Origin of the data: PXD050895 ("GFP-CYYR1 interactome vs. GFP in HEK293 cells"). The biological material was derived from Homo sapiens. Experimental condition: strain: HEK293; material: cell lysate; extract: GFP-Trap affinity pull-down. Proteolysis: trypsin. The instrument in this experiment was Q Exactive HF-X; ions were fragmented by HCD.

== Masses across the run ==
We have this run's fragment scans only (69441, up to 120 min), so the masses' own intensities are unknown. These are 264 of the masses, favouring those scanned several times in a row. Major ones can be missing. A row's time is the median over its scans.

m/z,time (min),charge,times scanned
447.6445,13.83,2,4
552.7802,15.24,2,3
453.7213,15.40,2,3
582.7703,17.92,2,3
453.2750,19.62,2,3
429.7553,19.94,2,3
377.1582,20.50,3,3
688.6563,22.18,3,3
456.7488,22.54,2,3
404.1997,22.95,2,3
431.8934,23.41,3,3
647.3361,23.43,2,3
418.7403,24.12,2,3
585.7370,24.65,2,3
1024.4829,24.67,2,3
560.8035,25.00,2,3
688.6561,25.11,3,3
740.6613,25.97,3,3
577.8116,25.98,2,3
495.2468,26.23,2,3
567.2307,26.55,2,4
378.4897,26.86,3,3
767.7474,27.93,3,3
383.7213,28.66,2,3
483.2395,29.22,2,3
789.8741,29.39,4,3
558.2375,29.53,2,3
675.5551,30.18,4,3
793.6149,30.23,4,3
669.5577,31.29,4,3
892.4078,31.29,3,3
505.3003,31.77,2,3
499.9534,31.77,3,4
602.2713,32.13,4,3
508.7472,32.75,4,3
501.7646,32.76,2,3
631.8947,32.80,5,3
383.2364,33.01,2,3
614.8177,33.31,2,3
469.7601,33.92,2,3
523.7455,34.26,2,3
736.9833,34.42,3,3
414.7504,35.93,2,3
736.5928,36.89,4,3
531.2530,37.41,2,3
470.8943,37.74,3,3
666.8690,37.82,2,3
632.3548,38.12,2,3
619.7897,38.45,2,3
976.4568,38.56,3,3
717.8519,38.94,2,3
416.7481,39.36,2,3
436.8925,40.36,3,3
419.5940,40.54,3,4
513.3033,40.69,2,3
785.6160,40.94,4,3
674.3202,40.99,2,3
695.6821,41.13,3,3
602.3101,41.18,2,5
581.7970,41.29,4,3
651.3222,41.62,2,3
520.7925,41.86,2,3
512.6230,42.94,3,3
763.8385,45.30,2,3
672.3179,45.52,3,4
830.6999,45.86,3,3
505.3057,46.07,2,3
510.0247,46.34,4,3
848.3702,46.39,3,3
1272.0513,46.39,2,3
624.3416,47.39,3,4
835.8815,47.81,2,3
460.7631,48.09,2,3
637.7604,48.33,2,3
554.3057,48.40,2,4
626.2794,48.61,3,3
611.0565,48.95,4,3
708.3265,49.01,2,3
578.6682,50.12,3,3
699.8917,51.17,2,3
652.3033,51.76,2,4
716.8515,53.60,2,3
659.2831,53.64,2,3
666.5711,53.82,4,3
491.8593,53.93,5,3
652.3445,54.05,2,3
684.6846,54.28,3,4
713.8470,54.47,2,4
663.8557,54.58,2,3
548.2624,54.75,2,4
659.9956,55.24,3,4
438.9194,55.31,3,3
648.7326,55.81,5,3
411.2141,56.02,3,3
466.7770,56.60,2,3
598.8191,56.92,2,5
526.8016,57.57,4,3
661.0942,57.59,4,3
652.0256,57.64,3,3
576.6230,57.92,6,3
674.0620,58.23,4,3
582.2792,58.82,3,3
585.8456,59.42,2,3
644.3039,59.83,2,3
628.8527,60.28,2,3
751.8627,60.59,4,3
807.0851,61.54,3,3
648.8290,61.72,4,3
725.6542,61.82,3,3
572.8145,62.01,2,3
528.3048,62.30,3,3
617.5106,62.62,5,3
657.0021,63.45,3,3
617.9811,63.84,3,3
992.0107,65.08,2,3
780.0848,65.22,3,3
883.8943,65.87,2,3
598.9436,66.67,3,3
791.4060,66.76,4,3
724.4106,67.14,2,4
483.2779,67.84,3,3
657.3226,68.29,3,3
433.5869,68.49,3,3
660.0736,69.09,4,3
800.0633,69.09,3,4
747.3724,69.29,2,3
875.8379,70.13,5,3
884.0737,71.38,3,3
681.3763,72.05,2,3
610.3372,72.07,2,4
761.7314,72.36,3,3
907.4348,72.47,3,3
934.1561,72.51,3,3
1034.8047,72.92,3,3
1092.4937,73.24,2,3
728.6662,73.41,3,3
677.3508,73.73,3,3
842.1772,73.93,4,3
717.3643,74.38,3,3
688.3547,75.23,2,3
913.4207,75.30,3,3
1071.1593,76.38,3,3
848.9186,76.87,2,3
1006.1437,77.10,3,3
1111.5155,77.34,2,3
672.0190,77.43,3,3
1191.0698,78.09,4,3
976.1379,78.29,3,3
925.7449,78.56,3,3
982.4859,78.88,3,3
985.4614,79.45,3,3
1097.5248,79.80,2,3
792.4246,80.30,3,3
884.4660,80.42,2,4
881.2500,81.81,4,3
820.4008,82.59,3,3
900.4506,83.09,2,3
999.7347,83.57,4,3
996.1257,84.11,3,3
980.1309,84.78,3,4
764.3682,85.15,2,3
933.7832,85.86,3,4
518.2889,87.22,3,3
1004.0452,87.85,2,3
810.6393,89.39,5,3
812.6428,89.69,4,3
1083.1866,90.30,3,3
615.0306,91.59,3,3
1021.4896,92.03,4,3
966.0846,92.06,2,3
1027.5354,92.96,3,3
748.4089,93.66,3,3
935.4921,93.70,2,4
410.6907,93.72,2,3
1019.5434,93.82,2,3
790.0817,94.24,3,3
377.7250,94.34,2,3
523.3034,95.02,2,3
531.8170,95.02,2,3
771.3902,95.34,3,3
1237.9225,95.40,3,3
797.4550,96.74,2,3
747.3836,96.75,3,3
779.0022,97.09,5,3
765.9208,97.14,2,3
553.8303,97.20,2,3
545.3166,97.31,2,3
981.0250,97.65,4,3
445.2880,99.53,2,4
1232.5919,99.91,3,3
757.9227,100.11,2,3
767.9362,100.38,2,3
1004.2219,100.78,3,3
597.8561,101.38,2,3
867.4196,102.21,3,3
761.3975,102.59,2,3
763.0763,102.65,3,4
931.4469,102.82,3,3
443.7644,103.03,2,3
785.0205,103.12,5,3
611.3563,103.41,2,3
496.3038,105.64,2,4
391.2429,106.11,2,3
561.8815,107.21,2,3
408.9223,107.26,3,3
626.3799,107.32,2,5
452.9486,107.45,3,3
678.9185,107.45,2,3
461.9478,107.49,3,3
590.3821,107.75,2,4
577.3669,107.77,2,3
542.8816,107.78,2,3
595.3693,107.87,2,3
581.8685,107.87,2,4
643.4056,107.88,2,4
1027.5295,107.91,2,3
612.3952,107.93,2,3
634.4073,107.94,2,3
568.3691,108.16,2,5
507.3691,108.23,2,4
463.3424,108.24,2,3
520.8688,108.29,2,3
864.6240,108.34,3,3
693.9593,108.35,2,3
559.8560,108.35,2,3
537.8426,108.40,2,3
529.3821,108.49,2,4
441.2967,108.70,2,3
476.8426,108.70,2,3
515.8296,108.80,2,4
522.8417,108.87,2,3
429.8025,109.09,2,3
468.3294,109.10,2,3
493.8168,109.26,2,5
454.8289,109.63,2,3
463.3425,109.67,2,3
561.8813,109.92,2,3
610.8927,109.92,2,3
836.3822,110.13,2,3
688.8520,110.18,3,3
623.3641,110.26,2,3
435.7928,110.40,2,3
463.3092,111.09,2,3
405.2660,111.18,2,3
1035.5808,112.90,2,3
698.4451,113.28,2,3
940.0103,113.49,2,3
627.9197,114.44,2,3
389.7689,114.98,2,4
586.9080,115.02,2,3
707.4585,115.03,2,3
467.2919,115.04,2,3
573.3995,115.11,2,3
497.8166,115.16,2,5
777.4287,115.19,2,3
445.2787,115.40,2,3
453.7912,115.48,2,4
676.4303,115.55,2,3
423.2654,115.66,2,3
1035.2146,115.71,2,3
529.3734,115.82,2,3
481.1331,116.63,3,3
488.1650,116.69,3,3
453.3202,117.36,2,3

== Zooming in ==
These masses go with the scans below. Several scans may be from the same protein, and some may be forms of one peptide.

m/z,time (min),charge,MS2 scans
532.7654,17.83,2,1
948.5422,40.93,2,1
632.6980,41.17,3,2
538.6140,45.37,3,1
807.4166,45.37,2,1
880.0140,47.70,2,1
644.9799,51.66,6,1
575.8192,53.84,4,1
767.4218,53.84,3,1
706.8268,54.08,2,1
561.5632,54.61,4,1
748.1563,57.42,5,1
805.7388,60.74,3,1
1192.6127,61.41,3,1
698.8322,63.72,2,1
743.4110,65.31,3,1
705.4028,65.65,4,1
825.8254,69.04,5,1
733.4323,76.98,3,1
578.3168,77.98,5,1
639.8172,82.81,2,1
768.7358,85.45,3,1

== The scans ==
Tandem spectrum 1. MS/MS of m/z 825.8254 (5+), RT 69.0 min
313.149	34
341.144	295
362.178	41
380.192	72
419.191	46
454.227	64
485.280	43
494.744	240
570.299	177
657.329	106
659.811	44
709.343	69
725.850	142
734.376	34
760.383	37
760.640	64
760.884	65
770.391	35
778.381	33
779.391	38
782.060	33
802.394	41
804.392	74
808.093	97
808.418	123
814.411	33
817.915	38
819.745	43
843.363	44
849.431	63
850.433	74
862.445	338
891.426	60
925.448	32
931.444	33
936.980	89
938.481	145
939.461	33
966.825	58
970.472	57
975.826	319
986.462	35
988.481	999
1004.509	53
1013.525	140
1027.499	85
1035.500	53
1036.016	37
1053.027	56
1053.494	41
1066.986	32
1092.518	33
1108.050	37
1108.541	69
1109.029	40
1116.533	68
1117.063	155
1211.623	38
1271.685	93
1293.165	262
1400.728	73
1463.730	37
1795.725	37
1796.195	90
Fragment assignments: y(6) at 570.299; y(7) at 657.329; y(8) at 804.392; y(9) at 891.426; y(10) at 988.481; y(10)(2+) at 494.744; b(8) at 843.363; b(10) at 1027.499; b(13)(2+) at 659.811; b(14)(2+) at 709.343; b(16)(2+) at 802.394; b(18)(2+) at 936.980; b(22)(3+) at 770.391; b(23)(2+) at 1211.623; b(23)(3+) at 808.093; b(24)(2+) at 1293.165; b(24)(3+) at 862.445; b(27)(3+) at 975.826; b(28)(3+) at 1013.525; y(10)-18 at 970.472; b(17)-17(2+) at 850.433; int PEN at 341.144; int PSFS at 419.191; int PENI at 454.227
Likeliest peptide: NRDSQNGAIAPGHVSVIRPPQNLYPENIVPSFSPGPSGR
Certainty: 0.90
Competing matches: n/a

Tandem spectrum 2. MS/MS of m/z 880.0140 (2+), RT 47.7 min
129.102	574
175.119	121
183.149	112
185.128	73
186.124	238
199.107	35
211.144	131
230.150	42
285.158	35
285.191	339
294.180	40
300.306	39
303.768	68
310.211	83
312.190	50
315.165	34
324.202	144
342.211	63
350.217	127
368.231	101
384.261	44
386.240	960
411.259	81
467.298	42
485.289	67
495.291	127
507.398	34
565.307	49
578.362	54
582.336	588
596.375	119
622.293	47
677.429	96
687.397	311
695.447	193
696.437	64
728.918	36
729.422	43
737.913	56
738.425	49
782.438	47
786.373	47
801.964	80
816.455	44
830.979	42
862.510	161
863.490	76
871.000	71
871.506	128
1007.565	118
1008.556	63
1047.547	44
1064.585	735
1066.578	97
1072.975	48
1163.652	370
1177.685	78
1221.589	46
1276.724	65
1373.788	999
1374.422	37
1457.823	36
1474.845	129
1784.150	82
Fragment assignments: y(1) at 175.119; y(5) at 485.289; y(6) at 582.336; y(8) at 782.438; y(10) at 1007.565; y(11) at 1064.585; y(12) at 1163.652; y(13) at 1276.724; y(14) at 1373.788; y(14)(2+) at 687.397; y(15) at 1474.845; y(15)(2+) at 737.913; y(16)(2+) at 801.964; b(3) at 285.191; b(4) at 386.240; b(6) at 596.375; b(7) at 695.447; b(12) at 1177.685; y(6)-17 at 565.307; y(11)-17 at 1047.547; y(15)-17 at 1457.823; y(15)-18(2+) at 728.918; b(4)-18 at 368.231; b(6)-18 at 578.362; b(7)-18 at 677.429; b(9)-18 at 862.510; b(9)-17 at 863.490; a(2) at 129.102; precursor-18(2+) at 871.000; precursor-17(2+) at 871.506; int PI-28 at 183.149; int GK at 186.124; int TP at 199.107; int PI at 211.144; int KT at 230.150; int VGQ at 285.158; int TPI-18 at 294.180; int PIV at 310.211; int TPI at 312.190; int TPIV at 411.259; int PIVGQ at 495.291; y(15)-18(2+) M+1 at 729.422
Likeliest peptide: VGKTPIVGQPSIPGGPVR
Certainty: 0.99
Competing matches: n/a

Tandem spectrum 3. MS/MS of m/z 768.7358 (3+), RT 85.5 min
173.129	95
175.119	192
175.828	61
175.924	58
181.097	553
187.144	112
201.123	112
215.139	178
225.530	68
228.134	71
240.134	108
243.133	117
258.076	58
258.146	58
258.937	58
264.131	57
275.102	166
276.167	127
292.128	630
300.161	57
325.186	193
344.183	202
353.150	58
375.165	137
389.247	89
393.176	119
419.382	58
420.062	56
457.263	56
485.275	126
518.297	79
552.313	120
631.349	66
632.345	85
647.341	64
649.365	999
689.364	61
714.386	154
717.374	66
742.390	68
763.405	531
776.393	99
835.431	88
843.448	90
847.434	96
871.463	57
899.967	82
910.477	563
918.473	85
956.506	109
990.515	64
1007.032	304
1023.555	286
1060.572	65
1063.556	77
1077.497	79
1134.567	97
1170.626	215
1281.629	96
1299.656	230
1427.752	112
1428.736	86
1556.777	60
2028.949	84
Fragment assignments: y(1) at 175.119; y(2) at 276.167; y(3) at 389.247; y(4) at 552.313; y(5) at 649.365; y(5)(2+) at 325.186; y(6) at 763.405; y(7) at 910.477; y(8) at 1023.555; y(9) at 1170.626; y(10) at 1299.656; y(11) at 1427.752; y(11)(2+) at 714.386; y(14)(2+) at 899.967; y(15)(2+) at 956.506; y(16)(2+) at 1007.032; b(2) at 292.128; b(3) at 393.176; b(9) at 1134.567; b(10) at 1281.629; y(5)-18 at 631.349; y(5)-17 at 632.345; b(2)-17 at 275.102; b(3)-18 at 375.165; a(2) at 264.131; int TL-28 at 187.144; int TL at 215.139; int EK-18 at 240.134; int LE at 243.133; int EK at 258.146; int TLE at 344.183; int TLEL at 457.263; int KEFL at 518.297
Likeliest peptide: YQTLELEKEFLFNPYLTR
Certainty: 0.99
Competing matches: n/a

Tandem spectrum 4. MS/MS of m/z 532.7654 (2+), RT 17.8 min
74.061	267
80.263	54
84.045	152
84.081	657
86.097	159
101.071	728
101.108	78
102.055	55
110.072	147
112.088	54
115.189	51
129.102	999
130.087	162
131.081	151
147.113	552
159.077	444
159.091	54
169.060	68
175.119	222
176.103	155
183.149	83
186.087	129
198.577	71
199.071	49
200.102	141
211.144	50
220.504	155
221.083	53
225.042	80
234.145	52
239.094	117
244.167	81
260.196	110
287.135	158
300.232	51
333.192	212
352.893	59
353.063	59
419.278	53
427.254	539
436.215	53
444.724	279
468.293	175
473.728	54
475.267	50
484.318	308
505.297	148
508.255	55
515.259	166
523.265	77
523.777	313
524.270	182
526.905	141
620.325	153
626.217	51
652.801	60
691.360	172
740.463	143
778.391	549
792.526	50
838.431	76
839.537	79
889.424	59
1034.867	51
Fragment assignments: y(1) at 147.113; y(2) at 260.196; y(5) at 505.297; y(6) at 620.325; y(7) at 691.360; y(8) at 778.391; b(2) at 159.077; b(3) at 287.135; y(1)-18 at 129.102; y(1)-17 at 130.087; y(9)-17 at 889.424; y(9)-18(2+) at 444.724; y(10)-17(2+) at 473.728; a(1) at 74.061; a(2) at 131.081; Q-17 immonium at 84.045; K-17 immonium at 84.081; L/I immonium at 86.097; Q immonium at 101.071; K immonium at 101.108
Likeliest peptide: TGQSADSGTIK
Certainty: 0.99
Competing matches: n/a

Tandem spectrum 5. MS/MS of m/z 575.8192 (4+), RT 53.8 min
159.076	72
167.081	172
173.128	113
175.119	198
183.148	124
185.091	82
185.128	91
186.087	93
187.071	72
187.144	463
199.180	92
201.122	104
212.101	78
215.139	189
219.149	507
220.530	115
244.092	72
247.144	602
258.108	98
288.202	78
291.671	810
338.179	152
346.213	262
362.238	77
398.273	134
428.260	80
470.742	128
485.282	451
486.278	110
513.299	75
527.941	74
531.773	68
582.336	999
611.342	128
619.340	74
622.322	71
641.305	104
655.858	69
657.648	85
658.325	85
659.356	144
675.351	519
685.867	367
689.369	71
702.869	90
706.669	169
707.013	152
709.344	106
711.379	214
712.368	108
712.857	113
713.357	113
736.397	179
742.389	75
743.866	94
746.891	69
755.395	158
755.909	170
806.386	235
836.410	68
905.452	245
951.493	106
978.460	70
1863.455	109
Against scan 2, this peptide measures about 541.23 Da heavier. Recurring here: scan 2's y(1), y(5) and y(6).
Fragment assignments: y(1) at 175.119; y(4) at 428.260; y(5) at 485.282; y(6) at 582.336; y(6)(2+) at 291.671; b(2) at 187.071; b(3) at 258.108; b(6) at 641.305; b(14)(2+) at 711.379; b(14)-17(2+) at 702.869; a(2) at 159.076; int PGG at 212.101
Likeliest peptide: GEAFHVGKTPIVGQPSIPGGPVR
Certainty: 0.90
Competing matches: n/a

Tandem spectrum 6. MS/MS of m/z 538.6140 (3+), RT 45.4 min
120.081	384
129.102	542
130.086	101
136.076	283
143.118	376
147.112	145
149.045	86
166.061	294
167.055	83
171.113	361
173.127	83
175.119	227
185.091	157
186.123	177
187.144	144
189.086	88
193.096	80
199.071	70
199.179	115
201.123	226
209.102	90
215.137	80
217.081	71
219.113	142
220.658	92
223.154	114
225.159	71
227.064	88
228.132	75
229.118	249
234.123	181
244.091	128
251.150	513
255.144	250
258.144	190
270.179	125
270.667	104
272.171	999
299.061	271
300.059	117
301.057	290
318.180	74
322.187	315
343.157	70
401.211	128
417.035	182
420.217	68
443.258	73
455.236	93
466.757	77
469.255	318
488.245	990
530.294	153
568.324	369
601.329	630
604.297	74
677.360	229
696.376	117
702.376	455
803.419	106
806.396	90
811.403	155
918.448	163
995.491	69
Fragment assignments: y(1) at 175.119; y(2) at 272.171; y(3) at 401.211; y(4) at 488.245; y(5) at 601.329; y(6) at 702.376; y(7) at 803.419; y(8) at 918.448; y(12)(3+) at 455.236; b(2) at 251.150; b(3) at 322.187; b(4) at 469.255; b(5) at 568.324; b(6) at 696.376; b(7) at 811.403; y(2)-17 at 255.144; b(9)-18 at 995.491; a(2) at 223.154; int LS-28 at 173.127; int TL-28 at 187.144; int DT-28 at 189.086; int DT-18 at 199.071; int LS at 201.123; int HA at 209.102; int TL at 215.137; int DT at 217.081; int AF at 219.113; int VQ at 228.132; int QD at 244.091; int AFV at 318.180; int VQD at 343.157; F immonium at 120.081
Likeliest peptide: IHAFVQDTTLSEPR
Certainty: 0.99
Competing matches: n/a

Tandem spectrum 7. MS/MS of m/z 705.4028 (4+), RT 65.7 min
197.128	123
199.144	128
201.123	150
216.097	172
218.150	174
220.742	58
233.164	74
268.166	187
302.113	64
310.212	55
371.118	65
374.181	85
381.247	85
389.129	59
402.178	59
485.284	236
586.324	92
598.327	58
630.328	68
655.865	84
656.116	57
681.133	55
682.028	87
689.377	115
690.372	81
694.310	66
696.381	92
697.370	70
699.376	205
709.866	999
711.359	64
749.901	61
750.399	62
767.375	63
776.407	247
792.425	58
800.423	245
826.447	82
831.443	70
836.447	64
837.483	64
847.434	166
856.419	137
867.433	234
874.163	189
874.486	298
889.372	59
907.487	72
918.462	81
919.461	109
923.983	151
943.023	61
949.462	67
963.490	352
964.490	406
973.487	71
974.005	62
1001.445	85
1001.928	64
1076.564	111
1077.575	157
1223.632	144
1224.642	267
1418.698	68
Fragment assignments: y(2) at 218.150; y(7) at 837.483; y(16)(2+) at 943.023; y(21)(3+) at 836.447; y(22)(3+) at 874.163; y(22)(4+) at 655.865; b(2) at 199.144; y(2)-17 at 201.123; y(22)(4+) M+1 at 656.116
Likeliest peptide: VVLEKEVHDQLLQLHSIQLQLHAK
Certainty: 0.60
Competing matches: n/a
Apparently also in the isolation window: SGAWDESGVFIYTTSNHIK [z=3] - b(3) at 216.097; y(5) at 598.327; y(6) at 699.376; y(7) at 800.423; y(9) at 1076.564; y(10) at 1223.632

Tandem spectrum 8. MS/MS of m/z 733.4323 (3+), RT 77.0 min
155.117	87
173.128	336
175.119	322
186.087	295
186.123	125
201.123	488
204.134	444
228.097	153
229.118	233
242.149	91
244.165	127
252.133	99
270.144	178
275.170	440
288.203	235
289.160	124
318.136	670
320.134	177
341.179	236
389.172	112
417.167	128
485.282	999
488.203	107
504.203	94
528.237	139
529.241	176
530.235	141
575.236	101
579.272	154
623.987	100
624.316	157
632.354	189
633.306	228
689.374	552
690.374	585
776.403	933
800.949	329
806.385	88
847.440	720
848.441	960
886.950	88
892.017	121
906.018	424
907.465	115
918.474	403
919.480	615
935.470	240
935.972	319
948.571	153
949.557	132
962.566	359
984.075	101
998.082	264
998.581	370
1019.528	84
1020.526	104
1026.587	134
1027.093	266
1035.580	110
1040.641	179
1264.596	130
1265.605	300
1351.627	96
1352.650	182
Fragment assignments: y(2) at 204.134; y(3) at 275.170; b(9) at 1019.528; b(14)(2+) at 800.949; b(16)(2+) at 906.018; b(17)(2+) at 962.566; b(18)(2+) at 998.082; b(19)(2+) at 1026.587; y(2)-18 at 186.123; b(18)(2+) M+1 at 998.581; b(9) M+1 at 1020.526; b(19)(2+) M+1 at 1027.093
Likeliest peptide: MFLRGDSVIVVLRNPLIAGK
Certainty: 0.90
Competing matches: n/a

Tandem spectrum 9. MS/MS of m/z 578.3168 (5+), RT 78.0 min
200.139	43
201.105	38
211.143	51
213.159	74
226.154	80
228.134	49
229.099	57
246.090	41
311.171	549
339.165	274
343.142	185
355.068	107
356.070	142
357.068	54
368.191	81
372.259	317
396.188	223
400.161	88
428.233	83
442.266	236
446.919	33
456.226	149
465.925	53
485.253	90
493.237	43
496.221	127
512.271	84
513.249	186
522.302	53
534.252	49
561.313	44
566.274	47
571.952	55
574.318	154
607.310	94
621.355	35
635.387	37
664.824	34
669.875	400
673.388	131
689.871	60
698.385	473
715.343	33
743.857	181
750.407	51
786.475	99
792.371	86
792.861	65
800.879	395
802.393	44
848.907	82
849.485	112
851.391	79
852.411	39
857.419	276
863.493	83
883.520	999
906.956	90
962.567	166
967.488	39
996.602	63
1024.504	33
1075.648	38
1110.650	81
Fragment assignments: y(9)(2+) at 607.310; y(10)(2+) at 664.824; y(11)(2+) at 715.343; y(12)(2+) at 743.857; y(13)(2+) at 800.879; y(13)(3+) at 534.252; y(14)(2+) at 857.419; y(14)(3+) at 571.952; y(15)(2+) at 906.956; b(5) at 522.302; b(6) at 635.387; b(8) at 863.493; b(9) at 962.567; b(10) at 1075.648; y(13)-17(2+) at 792.371; y(14)-17(2+) at 848.907
Likeliest peptide: ISAIHILDVLVLNGTDVREQHFNQR
Certainty: 0.90
Competing matches: n/a

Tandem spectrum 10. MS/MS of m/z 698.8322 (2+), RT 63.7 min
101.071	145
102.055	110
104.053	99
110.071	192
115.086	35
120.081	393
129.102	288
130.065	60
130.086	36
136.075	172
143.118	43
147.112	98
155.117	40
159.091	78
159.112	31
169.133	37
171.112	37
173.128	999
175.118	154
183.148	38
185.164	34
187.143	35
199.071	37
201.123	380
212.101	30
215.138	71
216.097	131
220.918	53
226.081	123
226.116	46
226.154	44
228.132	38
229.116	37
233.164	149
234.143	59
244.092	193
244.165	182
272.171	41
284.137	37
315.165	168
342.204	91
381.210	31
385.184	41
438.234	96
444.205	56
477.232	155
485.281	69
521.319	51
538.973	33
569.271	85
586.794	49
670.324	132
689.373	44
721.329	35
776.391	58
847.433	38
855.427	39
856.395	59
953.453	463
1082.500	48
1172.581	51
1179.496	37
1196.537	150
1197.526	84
Fragment assignments: y(1) at 147.112; y(2) at 234.143; y(3) at 381.210; y(4) at 438.234; y(5) at 569.271; y(6) at 670.324; y(7) at 856.395; y(8) at 953.453; y(8)(2+) at 477.232; y(9) at 1082.500; y(10) at 1196.537; b(2) at 201.123; b(3) at 315.165; b(4) at 444.205; y(1)-18 at 129.102; y(1)-17 at 130.086; y(10)-17 at 1179.496; a(2) at 173.128; int NE-28 at 216.097; int NE-18 at 226.081; int NE at 244.092; int PW at 284.137; int PWT at 385.184; E immonium at 102.055; M immonium at 104.053; F immonium at 120.081; W immonium at 159.091
Likeliest peptide: TVNEPWTMGFSK
Certainty: 0.99
Competing matches: n/a

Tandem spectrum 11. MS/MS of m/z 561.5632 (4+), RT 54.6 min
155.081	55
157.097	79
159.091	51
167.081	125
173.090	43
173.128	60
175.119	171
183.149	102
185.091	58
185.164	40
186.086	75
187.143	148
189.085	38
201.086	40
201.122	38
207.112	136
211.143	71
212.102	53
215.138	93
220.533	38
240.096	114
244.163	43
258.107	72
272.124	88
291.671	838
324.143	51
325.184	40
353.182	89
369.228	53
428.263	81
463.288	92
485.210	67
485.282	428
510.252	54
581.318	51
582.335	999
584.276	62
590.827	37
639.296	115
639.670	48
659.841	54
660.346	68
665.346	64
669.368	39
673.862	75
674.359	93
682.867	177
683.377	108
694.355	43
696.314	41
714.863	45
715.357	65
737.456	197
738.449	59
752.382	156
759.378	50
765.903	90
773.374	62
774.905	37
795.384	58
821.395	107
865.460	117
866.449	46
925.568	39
Relative to scan 5, the neutral mass is about 57.02 Da lighter. Recurring here: that scan's y(1), y(4), y(5), y(6) and y(6)(2+). Shifted by that mass, divided by the ion's charge: scan 5's b(3) to 201.086 (b(2) here), b(6) to 584.276 (b(5) here), b(14)(2+) to 682.867 (b(13)(2+) here).
Fragment assignments: y(1) at 175.119; y(4) at 428.263; y(5) at 485.282; y(6) at 582.335; y(6)(2+) at 291.671; b(2) at 201.086; b(4) at 485.210; b(5) at 584.276; b(13)(2+) at 682.867; b(15)(2+) at 774.905; b(7)-17 at 752.382; b(11)-18(2+) at 581.318; b(13)-18(2+) at 673.862; b(13)-17(2+) at 674.359; b(15)-18(2+) at 765.903; a(2) at 173.090; int PG at 155.081; int VG at 157.097; int PS-18 at 167.081; int SI-28 at 173.128; int PI-28 at 183.149; int PS at 185.091; int GQ at 186.086; int SI at 201.122; int PI at 211.143; int PGG at 212.102; int IPGG at 325.184
Likeliest peptide: EAFHVGKTPIVGQPSIPGGPVR
Certainty: 0.90
Competing matches: n/a

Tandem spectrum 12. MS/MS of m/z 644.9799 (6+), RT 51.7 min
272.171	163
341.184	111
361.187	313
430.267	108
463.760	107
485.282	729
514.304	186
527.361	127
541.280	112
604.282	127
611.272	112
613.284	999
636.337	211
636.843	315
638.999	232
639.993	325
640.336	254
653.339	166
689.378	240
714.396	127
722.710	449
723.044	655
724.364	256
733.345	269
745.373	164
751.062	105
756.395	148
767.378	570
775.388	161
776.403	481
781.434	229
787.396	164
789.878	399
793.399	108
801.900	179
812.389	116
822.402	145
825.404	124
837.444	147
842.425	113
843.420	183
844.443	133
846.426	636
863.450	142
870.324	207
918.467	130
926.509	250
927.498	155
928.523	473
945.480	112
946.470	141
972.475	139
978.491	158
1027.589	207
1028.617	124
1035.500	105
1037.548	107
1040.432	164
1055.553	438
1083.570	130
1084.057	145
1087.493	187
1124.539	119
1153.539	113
Fragment assignments: y(7) at 926.509; y(7)(2+) at 463.760; y(17)(2+) at 978.491; y(19)(2+) at 1083.570; y(19)(3+) at 722.710; y(20)(3+) at 756.395; b(10) at 1040.432; y(19)(3+) M+1 at 723.044
Likeliest peptide: AVTDTHENGDLGTASETPLDDGASKLDDLHTLYHKK
Certainty: 0.60
Competing matches: n/a

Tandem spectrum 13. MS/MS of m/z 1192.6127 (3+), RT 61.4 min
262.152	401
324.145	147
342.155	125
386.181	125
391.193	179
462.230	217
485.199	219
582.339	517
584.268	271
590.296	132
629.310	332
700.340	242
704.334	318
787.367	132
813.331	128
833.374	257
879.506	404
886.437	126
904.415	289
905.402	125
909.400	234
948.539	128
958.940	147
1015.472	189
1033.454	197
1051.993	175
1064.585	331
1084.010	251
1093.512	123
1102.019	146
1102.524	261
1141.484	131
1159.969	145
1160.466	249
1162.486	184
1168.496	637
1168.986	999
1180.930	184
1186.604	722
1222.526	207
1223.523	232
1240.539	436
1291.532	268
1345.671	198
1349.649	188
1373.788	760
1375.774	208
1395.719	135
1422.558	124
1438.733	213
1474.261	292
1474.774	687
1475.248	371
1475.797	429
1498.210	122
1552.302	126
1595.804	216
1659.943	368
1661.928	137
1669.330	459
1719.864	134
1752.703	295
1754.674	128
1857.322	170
Compared with scan 2, this peptide measures about 1816.80 Da heavier. Recurring here: that scan's y(6), y(11) and y(14). Moved by the same mass, divided by the ion's charge: that scan's y(14)(2+) to 1595.804 (y(33)(2+) here).
Fragment assignments: y(6) at 582.339; y(9) at 879.506; y(11) at 1064.585; y(14) at 1373.788; y(17) at 1659.943; y(19)(2+) at 948.539; y(29)(2+) at 1438.733; y(30)(2+) at 1474.261; y(32)(2+) at 1552.302; y(33)(2+) at 1595.804; y(34)(2+) at 1669.330; y(35)(2+) at 1719.864; b(3) at 386.181; b(6) at 629.310; b(7) at 700.340; b(8) at 787.367; b(9) at 886.437; b(10) at 1015.472; b(11) at 1102.524; b(18)(2+) at 909.400; b(19)(2+) at 958.940; b(22)(2+) at 1102.019; b(22)-17(2+) at 1093.512; precursor-18(3+) at 1186.604; y(30)(2+) M+1 at 1474.774
Likeliest peptide: HTFSGVASVESSSGEAFHVGKTPIVGQPSIPGGPVR
Certainty: 0.90
Competing matches: n/a
Apparently also in the isolation window: QEPEVNGGSGDAVPSGNEVSENMEEEAENQAESR [z=3] - y(2) at 262.152; y(3) at 391.193; y(4) at 462.230; y(6) at 704.334; y(7) at 833.374; y(9) at 1033.454; y(10) at 1162.486; b(13) at 1240.539; y(11) at 1291.532

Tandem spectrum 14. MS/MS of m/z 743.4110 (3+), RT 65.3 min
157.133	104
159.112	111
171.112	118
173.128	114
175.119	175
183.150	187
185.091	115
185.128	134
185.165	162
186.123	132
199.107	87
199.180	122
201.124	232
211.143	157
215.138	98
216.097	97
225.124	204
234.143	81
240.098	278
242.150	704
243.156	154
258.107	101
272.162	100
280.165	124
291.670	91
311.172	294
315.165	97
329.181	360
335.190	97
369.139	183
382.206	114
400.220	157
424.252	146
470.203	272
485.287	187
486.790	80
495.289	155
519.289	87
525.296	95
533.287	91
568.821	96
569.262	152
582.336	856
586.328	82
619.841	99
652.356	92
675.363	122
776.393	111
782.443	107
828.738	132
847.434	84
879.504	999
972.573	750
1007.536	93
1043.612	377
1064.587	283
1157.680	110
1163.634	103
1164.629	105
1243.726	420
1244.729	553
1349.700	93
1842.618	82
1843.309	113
Fragment assignments: none
Likeliest peptide: none found

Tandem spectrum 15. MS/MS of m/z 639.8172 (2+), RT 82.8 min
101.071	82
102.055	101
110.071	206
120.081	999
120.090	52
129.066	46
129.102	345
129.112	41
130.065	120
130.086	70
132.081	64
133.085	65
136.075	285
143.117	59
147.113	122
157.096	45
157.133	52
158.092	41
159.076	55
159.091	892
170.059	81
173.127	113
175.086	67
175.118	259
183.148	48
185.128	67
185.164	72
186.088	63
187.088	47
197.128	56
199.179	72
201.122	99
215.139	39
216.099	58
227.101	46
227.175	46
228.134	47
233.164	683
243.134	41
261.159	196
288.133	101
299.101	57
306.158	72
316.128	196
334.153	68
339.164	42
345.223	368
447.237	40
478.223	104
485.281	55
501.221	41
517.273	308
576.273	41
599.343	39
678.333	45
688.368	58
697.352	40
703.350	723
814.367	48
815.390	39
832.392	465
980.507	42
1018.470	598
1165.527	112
Fragment assignments: y(1) at 175.118; y(3) at 345.223; y(5) at 517.273; y(6) at 703.350; y(7) at 832.392; y(8) at 1018.470; b(2) at 261.159; b(3) at 447.237; y(1)-17 at 158.092; y(8)-17(2+) at 501.221; a(2) at 233.164; int WE-28 at 288.133; int FW-28 at 306.158; int WE at 316.128; int FW at 334.153; E immonium at 102.055; F immonium at 120.081; R immonium at 129.112; W immonium at 159.091
Likeliest peptide: LFWEWGDGIR
Certainty: 0.99
Competing matches: n/a

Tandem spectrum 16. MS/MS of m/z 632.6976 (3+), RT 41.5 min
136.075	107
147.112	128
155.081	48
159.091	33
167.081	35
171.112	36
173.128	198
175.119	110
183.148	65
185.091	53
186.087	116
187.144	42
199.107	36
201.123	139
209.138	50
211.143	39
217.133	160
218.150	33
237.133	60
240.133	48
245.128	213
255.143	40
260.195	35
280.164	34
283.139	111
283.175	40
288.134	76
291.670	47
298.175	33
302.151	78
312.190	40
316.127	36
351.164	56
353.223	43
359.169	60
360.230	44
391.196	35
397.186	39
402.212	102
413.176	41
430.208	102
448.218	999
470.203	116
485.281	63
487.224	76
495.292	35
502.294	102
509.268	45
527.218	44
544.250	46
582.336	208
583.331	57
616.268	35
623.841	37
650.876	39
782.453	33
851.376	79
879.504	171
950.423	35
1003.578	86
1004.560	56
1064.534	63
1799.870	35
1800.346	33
Compared with scan 2, this peptide measures about 137.06 Da heavier. The peaks in common include scan 2's y(1), y(5), y(6) and y(8).
Fragment assignments: y(1) at 175.119; y(5) at 485.281; y(6) at 582.336; y(6)(2+) at 291.670; y(8) at 782.453; y(9) at 879.504; b(2) at 237.133; a(2) at 209.138
Likeliest peptide: HVGKTPIVGQPSIPGGPVR
Certainty: 0.85
Competing matches: n/a

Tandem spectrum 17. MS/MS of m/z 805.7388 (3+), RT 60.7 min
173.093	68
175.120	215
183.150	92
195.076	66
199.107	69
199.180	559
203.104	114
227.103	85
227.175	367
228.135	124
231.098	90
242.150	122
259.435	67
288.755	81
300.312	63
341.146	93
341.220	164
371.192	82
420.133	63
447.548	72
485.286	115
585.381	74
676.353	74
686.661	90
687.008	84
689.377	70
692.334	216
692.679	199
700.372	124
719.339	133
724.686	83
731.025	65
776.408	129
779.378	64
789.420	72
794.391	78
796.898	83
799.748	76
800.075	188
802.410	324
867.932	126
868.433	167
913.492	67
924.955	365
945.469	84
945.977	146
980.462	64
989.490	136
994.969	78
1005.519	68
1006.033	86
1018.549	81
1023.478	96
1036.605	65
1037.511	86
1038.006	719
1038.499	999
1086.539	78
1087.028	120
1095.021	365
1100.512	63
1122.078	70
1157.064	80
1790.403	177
Fragment assignments: y(1) at 175.120; y(5) at 585.381; y(12)(2+) at 700.372; y(14)(2+) at 802.410; y(15)(2+) at 867.932; y(16)(2+) at 924.955; y(17)(2+) at 989.490; y(18)(2+) at 1038.006; y(19)(2+) at 1095.021; b(2) at 227.175; b(3) at 341.220; y(17)-18(2+) at 980.462; b(7)-18 at 794.391; a(2) at 199.180; precursor-18(3+) at 799.748; precursor-17(3+) at 800.075; int PE-28 at 199.107; int PE at 227.103; int IN at 228.135; int NPE at 341.146; y(15)(2+) M+1 at 868.433; y(18)(2+) M+1 at 1038.499
Likeliest peptide: LINPENMGFEQSGQREPLTVR
Certainty: 0.90
Competing matches: n/a

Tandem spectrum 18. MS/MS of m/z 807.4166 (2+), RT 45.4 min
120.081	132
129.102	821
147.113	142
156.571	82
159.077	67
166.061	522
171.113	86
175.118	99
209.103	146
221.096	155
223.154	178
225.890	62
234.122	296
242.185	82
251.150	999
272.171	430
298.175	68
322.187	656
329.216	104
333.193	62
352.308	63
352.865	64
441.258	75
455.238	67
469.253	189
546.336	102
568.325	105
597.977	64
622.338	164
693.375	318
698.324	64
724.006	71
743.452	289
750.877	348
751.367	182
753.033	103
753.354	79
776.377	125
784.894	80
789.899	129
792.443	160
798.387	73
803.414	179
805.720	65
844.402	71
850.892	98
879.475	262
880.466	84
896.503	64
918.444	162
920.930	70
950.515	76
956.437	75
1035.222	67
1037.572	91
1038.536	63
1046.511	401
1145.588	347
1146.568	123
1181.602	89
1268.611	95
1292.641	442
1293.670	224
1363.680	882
Same neutral mass as scan 6, at another charge and at about the same time. The peaks in common include that scan's b(2), b(3), b(4), b(5), y(1), y(2), y(7) and y(8).
Fragment assignments: y(1) at 175.118; y(2) at 272.171; y(7) at 803.414; y(8) at 918.444; y(9) at 1046.511; y(10) at 1145.588; y(11) at 1292.641; y(12) at 1363.680; y(13)(2+) at 750.877; b(2) at 251.150; b(3) at 322.187; b(4) at 469.253; b(5) at 568.325; a(2) at 223.154; a(4) at 441.258; int HA at 209.103; int HAFV at 455.238; F immonium at 120.081
Likeliest peptide: IHAFVQDTTLSEPR
Certainty: 0.99
Competing matches: n/a

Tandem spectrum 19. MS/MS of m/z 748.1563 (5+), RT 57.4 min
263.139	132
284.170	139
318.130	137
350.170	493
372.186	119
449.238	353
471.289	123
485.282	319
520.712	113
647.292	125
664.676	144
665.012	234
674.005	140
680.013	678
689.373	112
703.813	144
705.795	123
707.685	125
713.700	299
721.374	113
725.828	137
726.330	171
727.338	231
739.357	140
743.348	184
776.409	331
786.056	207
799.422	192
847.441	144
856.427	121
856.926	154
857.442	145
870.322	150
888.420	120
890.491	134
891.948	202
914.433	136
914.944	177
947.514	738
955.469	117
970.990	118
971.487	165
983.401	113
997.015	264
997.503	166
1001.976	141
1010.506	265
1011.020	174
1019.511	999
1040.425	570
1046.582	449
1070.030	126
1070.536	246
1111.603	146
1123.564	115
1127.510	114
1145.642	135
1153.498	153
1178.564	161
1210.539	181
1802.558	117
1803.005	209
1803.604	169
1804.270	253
Fragment assignments: y(2) at 284.170; y(14)(2+) at 799.422; y(15)(2+) at 856.926; y(16)(2+) at 914.433; y(17)(2+) at 970.990; y(18)(2+) at 1019.511; y(18)(3+) at 680.013; y(19)(2+) at 1070.030; y(19)(3+) at 713.700; b(10) at 1040.425; b(10)(2+) at 520.712; b(11) at 1153.498; b(12) at 1210.539; y(9)-18 at 1123.564; y(18)-18(2+) at 1010.506; y(18)-17(2+) at 1011.020; b(13)-18(2+) at 647.292; b(15)-18(2+) at 726.330; int TDT at 318.130; y(17)(2+) M+1 at 971.487; y(19)(2+) M+1 at 1070.536
Likeliest peptide: AVTDTHENGDLGTASETPLDDGASKLDDLHTLYHK
Certainty: 0.90
Competing matches: n/a

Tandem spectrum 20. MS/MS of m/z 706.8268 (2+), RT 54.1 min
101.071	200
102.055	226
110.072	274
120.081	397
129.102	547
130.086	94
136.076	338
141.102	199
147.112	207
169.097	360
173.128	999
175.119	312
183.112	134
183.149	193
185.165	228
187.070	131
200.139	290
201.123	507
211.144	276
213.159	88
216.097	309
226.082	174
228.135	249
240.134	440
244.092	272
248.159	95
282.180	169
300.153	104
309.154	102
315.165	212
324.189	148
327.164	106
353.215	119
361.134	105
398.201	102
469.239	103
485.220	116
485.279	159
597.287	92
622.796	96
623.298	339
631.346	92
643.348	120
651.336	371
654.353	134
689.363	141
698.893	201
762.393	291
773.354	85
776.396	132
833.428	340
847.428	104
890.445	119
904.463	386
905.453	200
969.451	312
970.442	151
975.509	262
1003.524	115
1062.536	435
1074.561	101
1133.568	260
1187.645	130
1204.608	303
Compared with scan 10, this peptide measures about 15.99 Da heavier. The peaks in common include scan 10's b(2), b(3) and y(1). Shifted by that mass, divided by the ion's charge: scan 10's y(8) to 969.451, y(8)(2+) to 485.220.
Fragment assignments: y(1) at 147.112; y(8) at 969.451; y(8)(2+) at 485.220; b(2) at 201.123; b(3) at 315.165; y(1)-18 at 129.102; y(1)-17 at 130.086; y(8)-64 at 905.453; b(2)-18 at 183.112; a(2) at 173.128; E immonium at 102.055; F immonium at 120.081
Likeliest peptide: TVNEPWTM[Oxidation]GFSK
Certainty: 0.90
Competing matches: n/a

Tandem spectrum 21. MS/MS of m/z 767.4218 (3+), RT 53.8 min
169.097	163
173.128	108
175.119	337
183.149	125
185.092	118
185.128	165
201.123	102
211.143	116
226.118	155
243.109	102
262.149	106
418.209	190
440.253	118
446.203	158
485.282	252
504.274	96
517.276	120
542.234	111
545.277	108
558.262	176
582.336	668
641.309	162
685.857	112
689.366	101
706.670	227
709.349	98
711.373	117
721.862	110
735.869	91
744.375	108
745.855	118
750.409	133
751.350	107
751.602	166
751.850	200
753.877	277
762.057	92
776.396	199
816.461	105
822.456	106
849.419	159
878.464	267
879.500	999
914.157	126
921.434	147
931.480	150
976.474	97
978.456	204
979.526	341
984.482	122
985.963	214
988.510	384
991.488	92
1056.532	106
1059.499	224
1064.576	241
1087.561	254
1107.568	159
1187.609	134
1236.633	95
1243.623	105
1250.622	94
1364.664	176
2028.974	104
Same neutral mass as scan 5, in a different charge state and at about the same time. The peaks in common include scan 5's b(6), b(14)(2+), y(1), y(5) and y(6).
Fragment assignments: y(1) at 175.119; y(5) at 485.282; y(6) at 582.336; y(9) at 879.500; y(9)(2+) at 440.253; y(11) at 1064.576; b(5) at 542.234; b(6) at 641.309; b(14)(2+) at 711.373
Likeliest peptide: GEAFHVGKTPIVGQPSIPGGPVR
Certainty: 0.90
Competing matches: n/a

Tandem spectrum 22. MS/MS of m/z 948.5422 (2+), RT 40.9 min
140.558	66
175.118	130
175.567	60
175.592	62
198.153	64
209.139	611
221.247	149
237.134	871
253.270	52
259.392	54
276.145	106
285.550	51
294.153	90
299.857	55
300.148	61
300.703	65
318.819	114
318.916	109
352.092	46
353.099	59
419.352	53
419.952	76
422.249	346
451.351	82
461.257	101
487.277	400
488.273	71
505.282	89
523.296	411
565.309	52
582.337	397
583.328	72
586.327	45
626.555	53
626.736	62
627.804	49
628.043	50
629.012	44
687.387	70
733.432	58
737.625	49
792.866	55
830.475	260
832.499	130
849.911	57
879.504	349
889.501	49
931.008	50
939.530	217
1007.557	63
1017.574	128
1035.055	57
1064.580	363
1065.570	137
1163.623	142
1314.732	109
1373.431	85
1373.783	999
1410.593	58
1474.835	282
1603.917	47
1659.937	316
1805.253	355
The same neutral mass as scan 16, in a different charge state. Recurring here: scan 16's b(2), y(1), y(6) and y(9).
Fragment assignments: y(1) at 175.118; y(6) at 582.337; y(9) at 879.504; y(10) at 1007.557; y(11) at 1064.580; y(14) at 1373.783; y(14)(2+) at 687.387; y(15) at 1474.835; y(17) at 1659.937; y(17)(2+) at 830.475; b(2) at 237.134; b(3) at 294.153; b(4) at 422.249; b(5) at 523.296; b(7) at 733.432; b(8) at 832.499; b(10) at 1017.574; b(13) at 1314.732; y(6)-17 at 565.309; b(3)-18 at 276.145; b(5)-18 at 505.282; a(2) at 209.139; precursor-18(2+) at 939.530
Likeliest peptide: HVGKTPIVGQPSIPGGPVR
Certainty: 0.99
Competing matches: n/a

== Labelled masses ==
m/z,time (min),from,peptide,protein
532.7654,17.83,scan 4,TGQSADSGTIK,GOPC
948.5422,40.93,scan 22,HVGKTPIVGQPSIPGGPVR,"AHSG of Bos taurus, a contaminant"
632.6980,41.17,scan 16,HVGKTPIVGQPSIPGGPVR,"AHSG of Bos taurus, a contaminant"
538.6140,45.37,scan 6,IHAFVQDTTLSEPR,CMTR1
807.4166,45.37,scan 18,IHAFVQDTTLSEPR,CMTR1
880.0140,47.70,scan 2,VGKTPIVGQPSIPGGPVR,"AHSG of Bos taurus, a contaminant"
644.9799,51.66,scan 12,AVTDTHENGDLGTASETPLDDGASKLDDLHTLYHKK (uncertain),"GOPC, if the peptide is right"
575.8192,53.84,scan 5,GEAFHVGKTPIVGQPSIPGGPVR,"AHSG of Bos taurus, a contaminant"
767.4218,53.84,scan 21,GEAFHVGKTPIVGQPSIPGGPVR,"AHSG of Bos taurus, a contaminant"
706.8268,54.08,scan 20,TVNEPWTM[Oxidation]GFSK,CMTR1
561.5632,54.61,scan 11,EAFHVGKTPIVGQPSIPGGPVR,"AHSG of Bos taurus, a contaminant"
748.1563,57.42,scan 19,AVTDTHENGDLGTASETPLDDGASKLDDLHTLYHK,GOPC
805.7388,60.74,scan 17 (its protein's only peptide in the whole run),LINPENMGFEQSGQREPLTVR,SACS (rests on one peptide)
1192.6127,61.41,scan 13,HTFSGVASVESSSGEAFHVGKTPIVGQPSIPGGPVR,"AHSG of Bos taurus, a contaminant"
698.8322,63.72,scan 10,TVNEPWTMGFSK,CMTR1
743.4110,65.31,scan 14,unassigned,-
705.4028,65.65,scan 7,VVLEKEVHDQLLQLHSIQLQLHAK (uncertain),"GOPC, if the peptide is right"
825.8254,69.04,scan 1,NRDSQNGAIAPGHVSVIRPPQNLYPENIVPSFSPGPSGR,TRAFD1
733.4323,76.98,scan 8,MFLRGDSVIVVLRNPLIAGK,SNRPD2
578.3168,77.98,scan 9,ISAIHILDVLVLNGTDVREQHFNQR,CMTR1
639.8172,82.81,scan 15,LFWEWGDGIR,CMTR1
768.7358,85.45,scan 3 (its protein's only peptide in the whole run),YQTLELEKEFLFNPYLTR,HOXC8 (or a close relative) (rests on one peptide)

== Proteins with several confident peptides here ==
- Scans 2, 5, 11, 13, 16, 21 and 22: 5 peptides of Alpha-2-HS-glycoprotein (AHSG, P12763, Bos taurus), a common contaminant. These scans cover residues 313-348 of its 359 residues.
- Scans 4 and 19: 2 peptides of Golgi-associated PDZ and coiled-coil motif-containing protein (GOPC, Q9HD26). These scans cover residues 137-147 and 425-459 of its 462 residues. Scans 7 and 12 may belong here too.
- Scans 6, 9, 10, 15, 18 and 20: 4 peptides of Cap-specific mRNA (nucleoside-2'-O-)-methyltransferase 1 (CMTR1, Q8N1G2). These scans cover residues 514-527, 655-679, 753-764 and 799-808 of its 835 residues.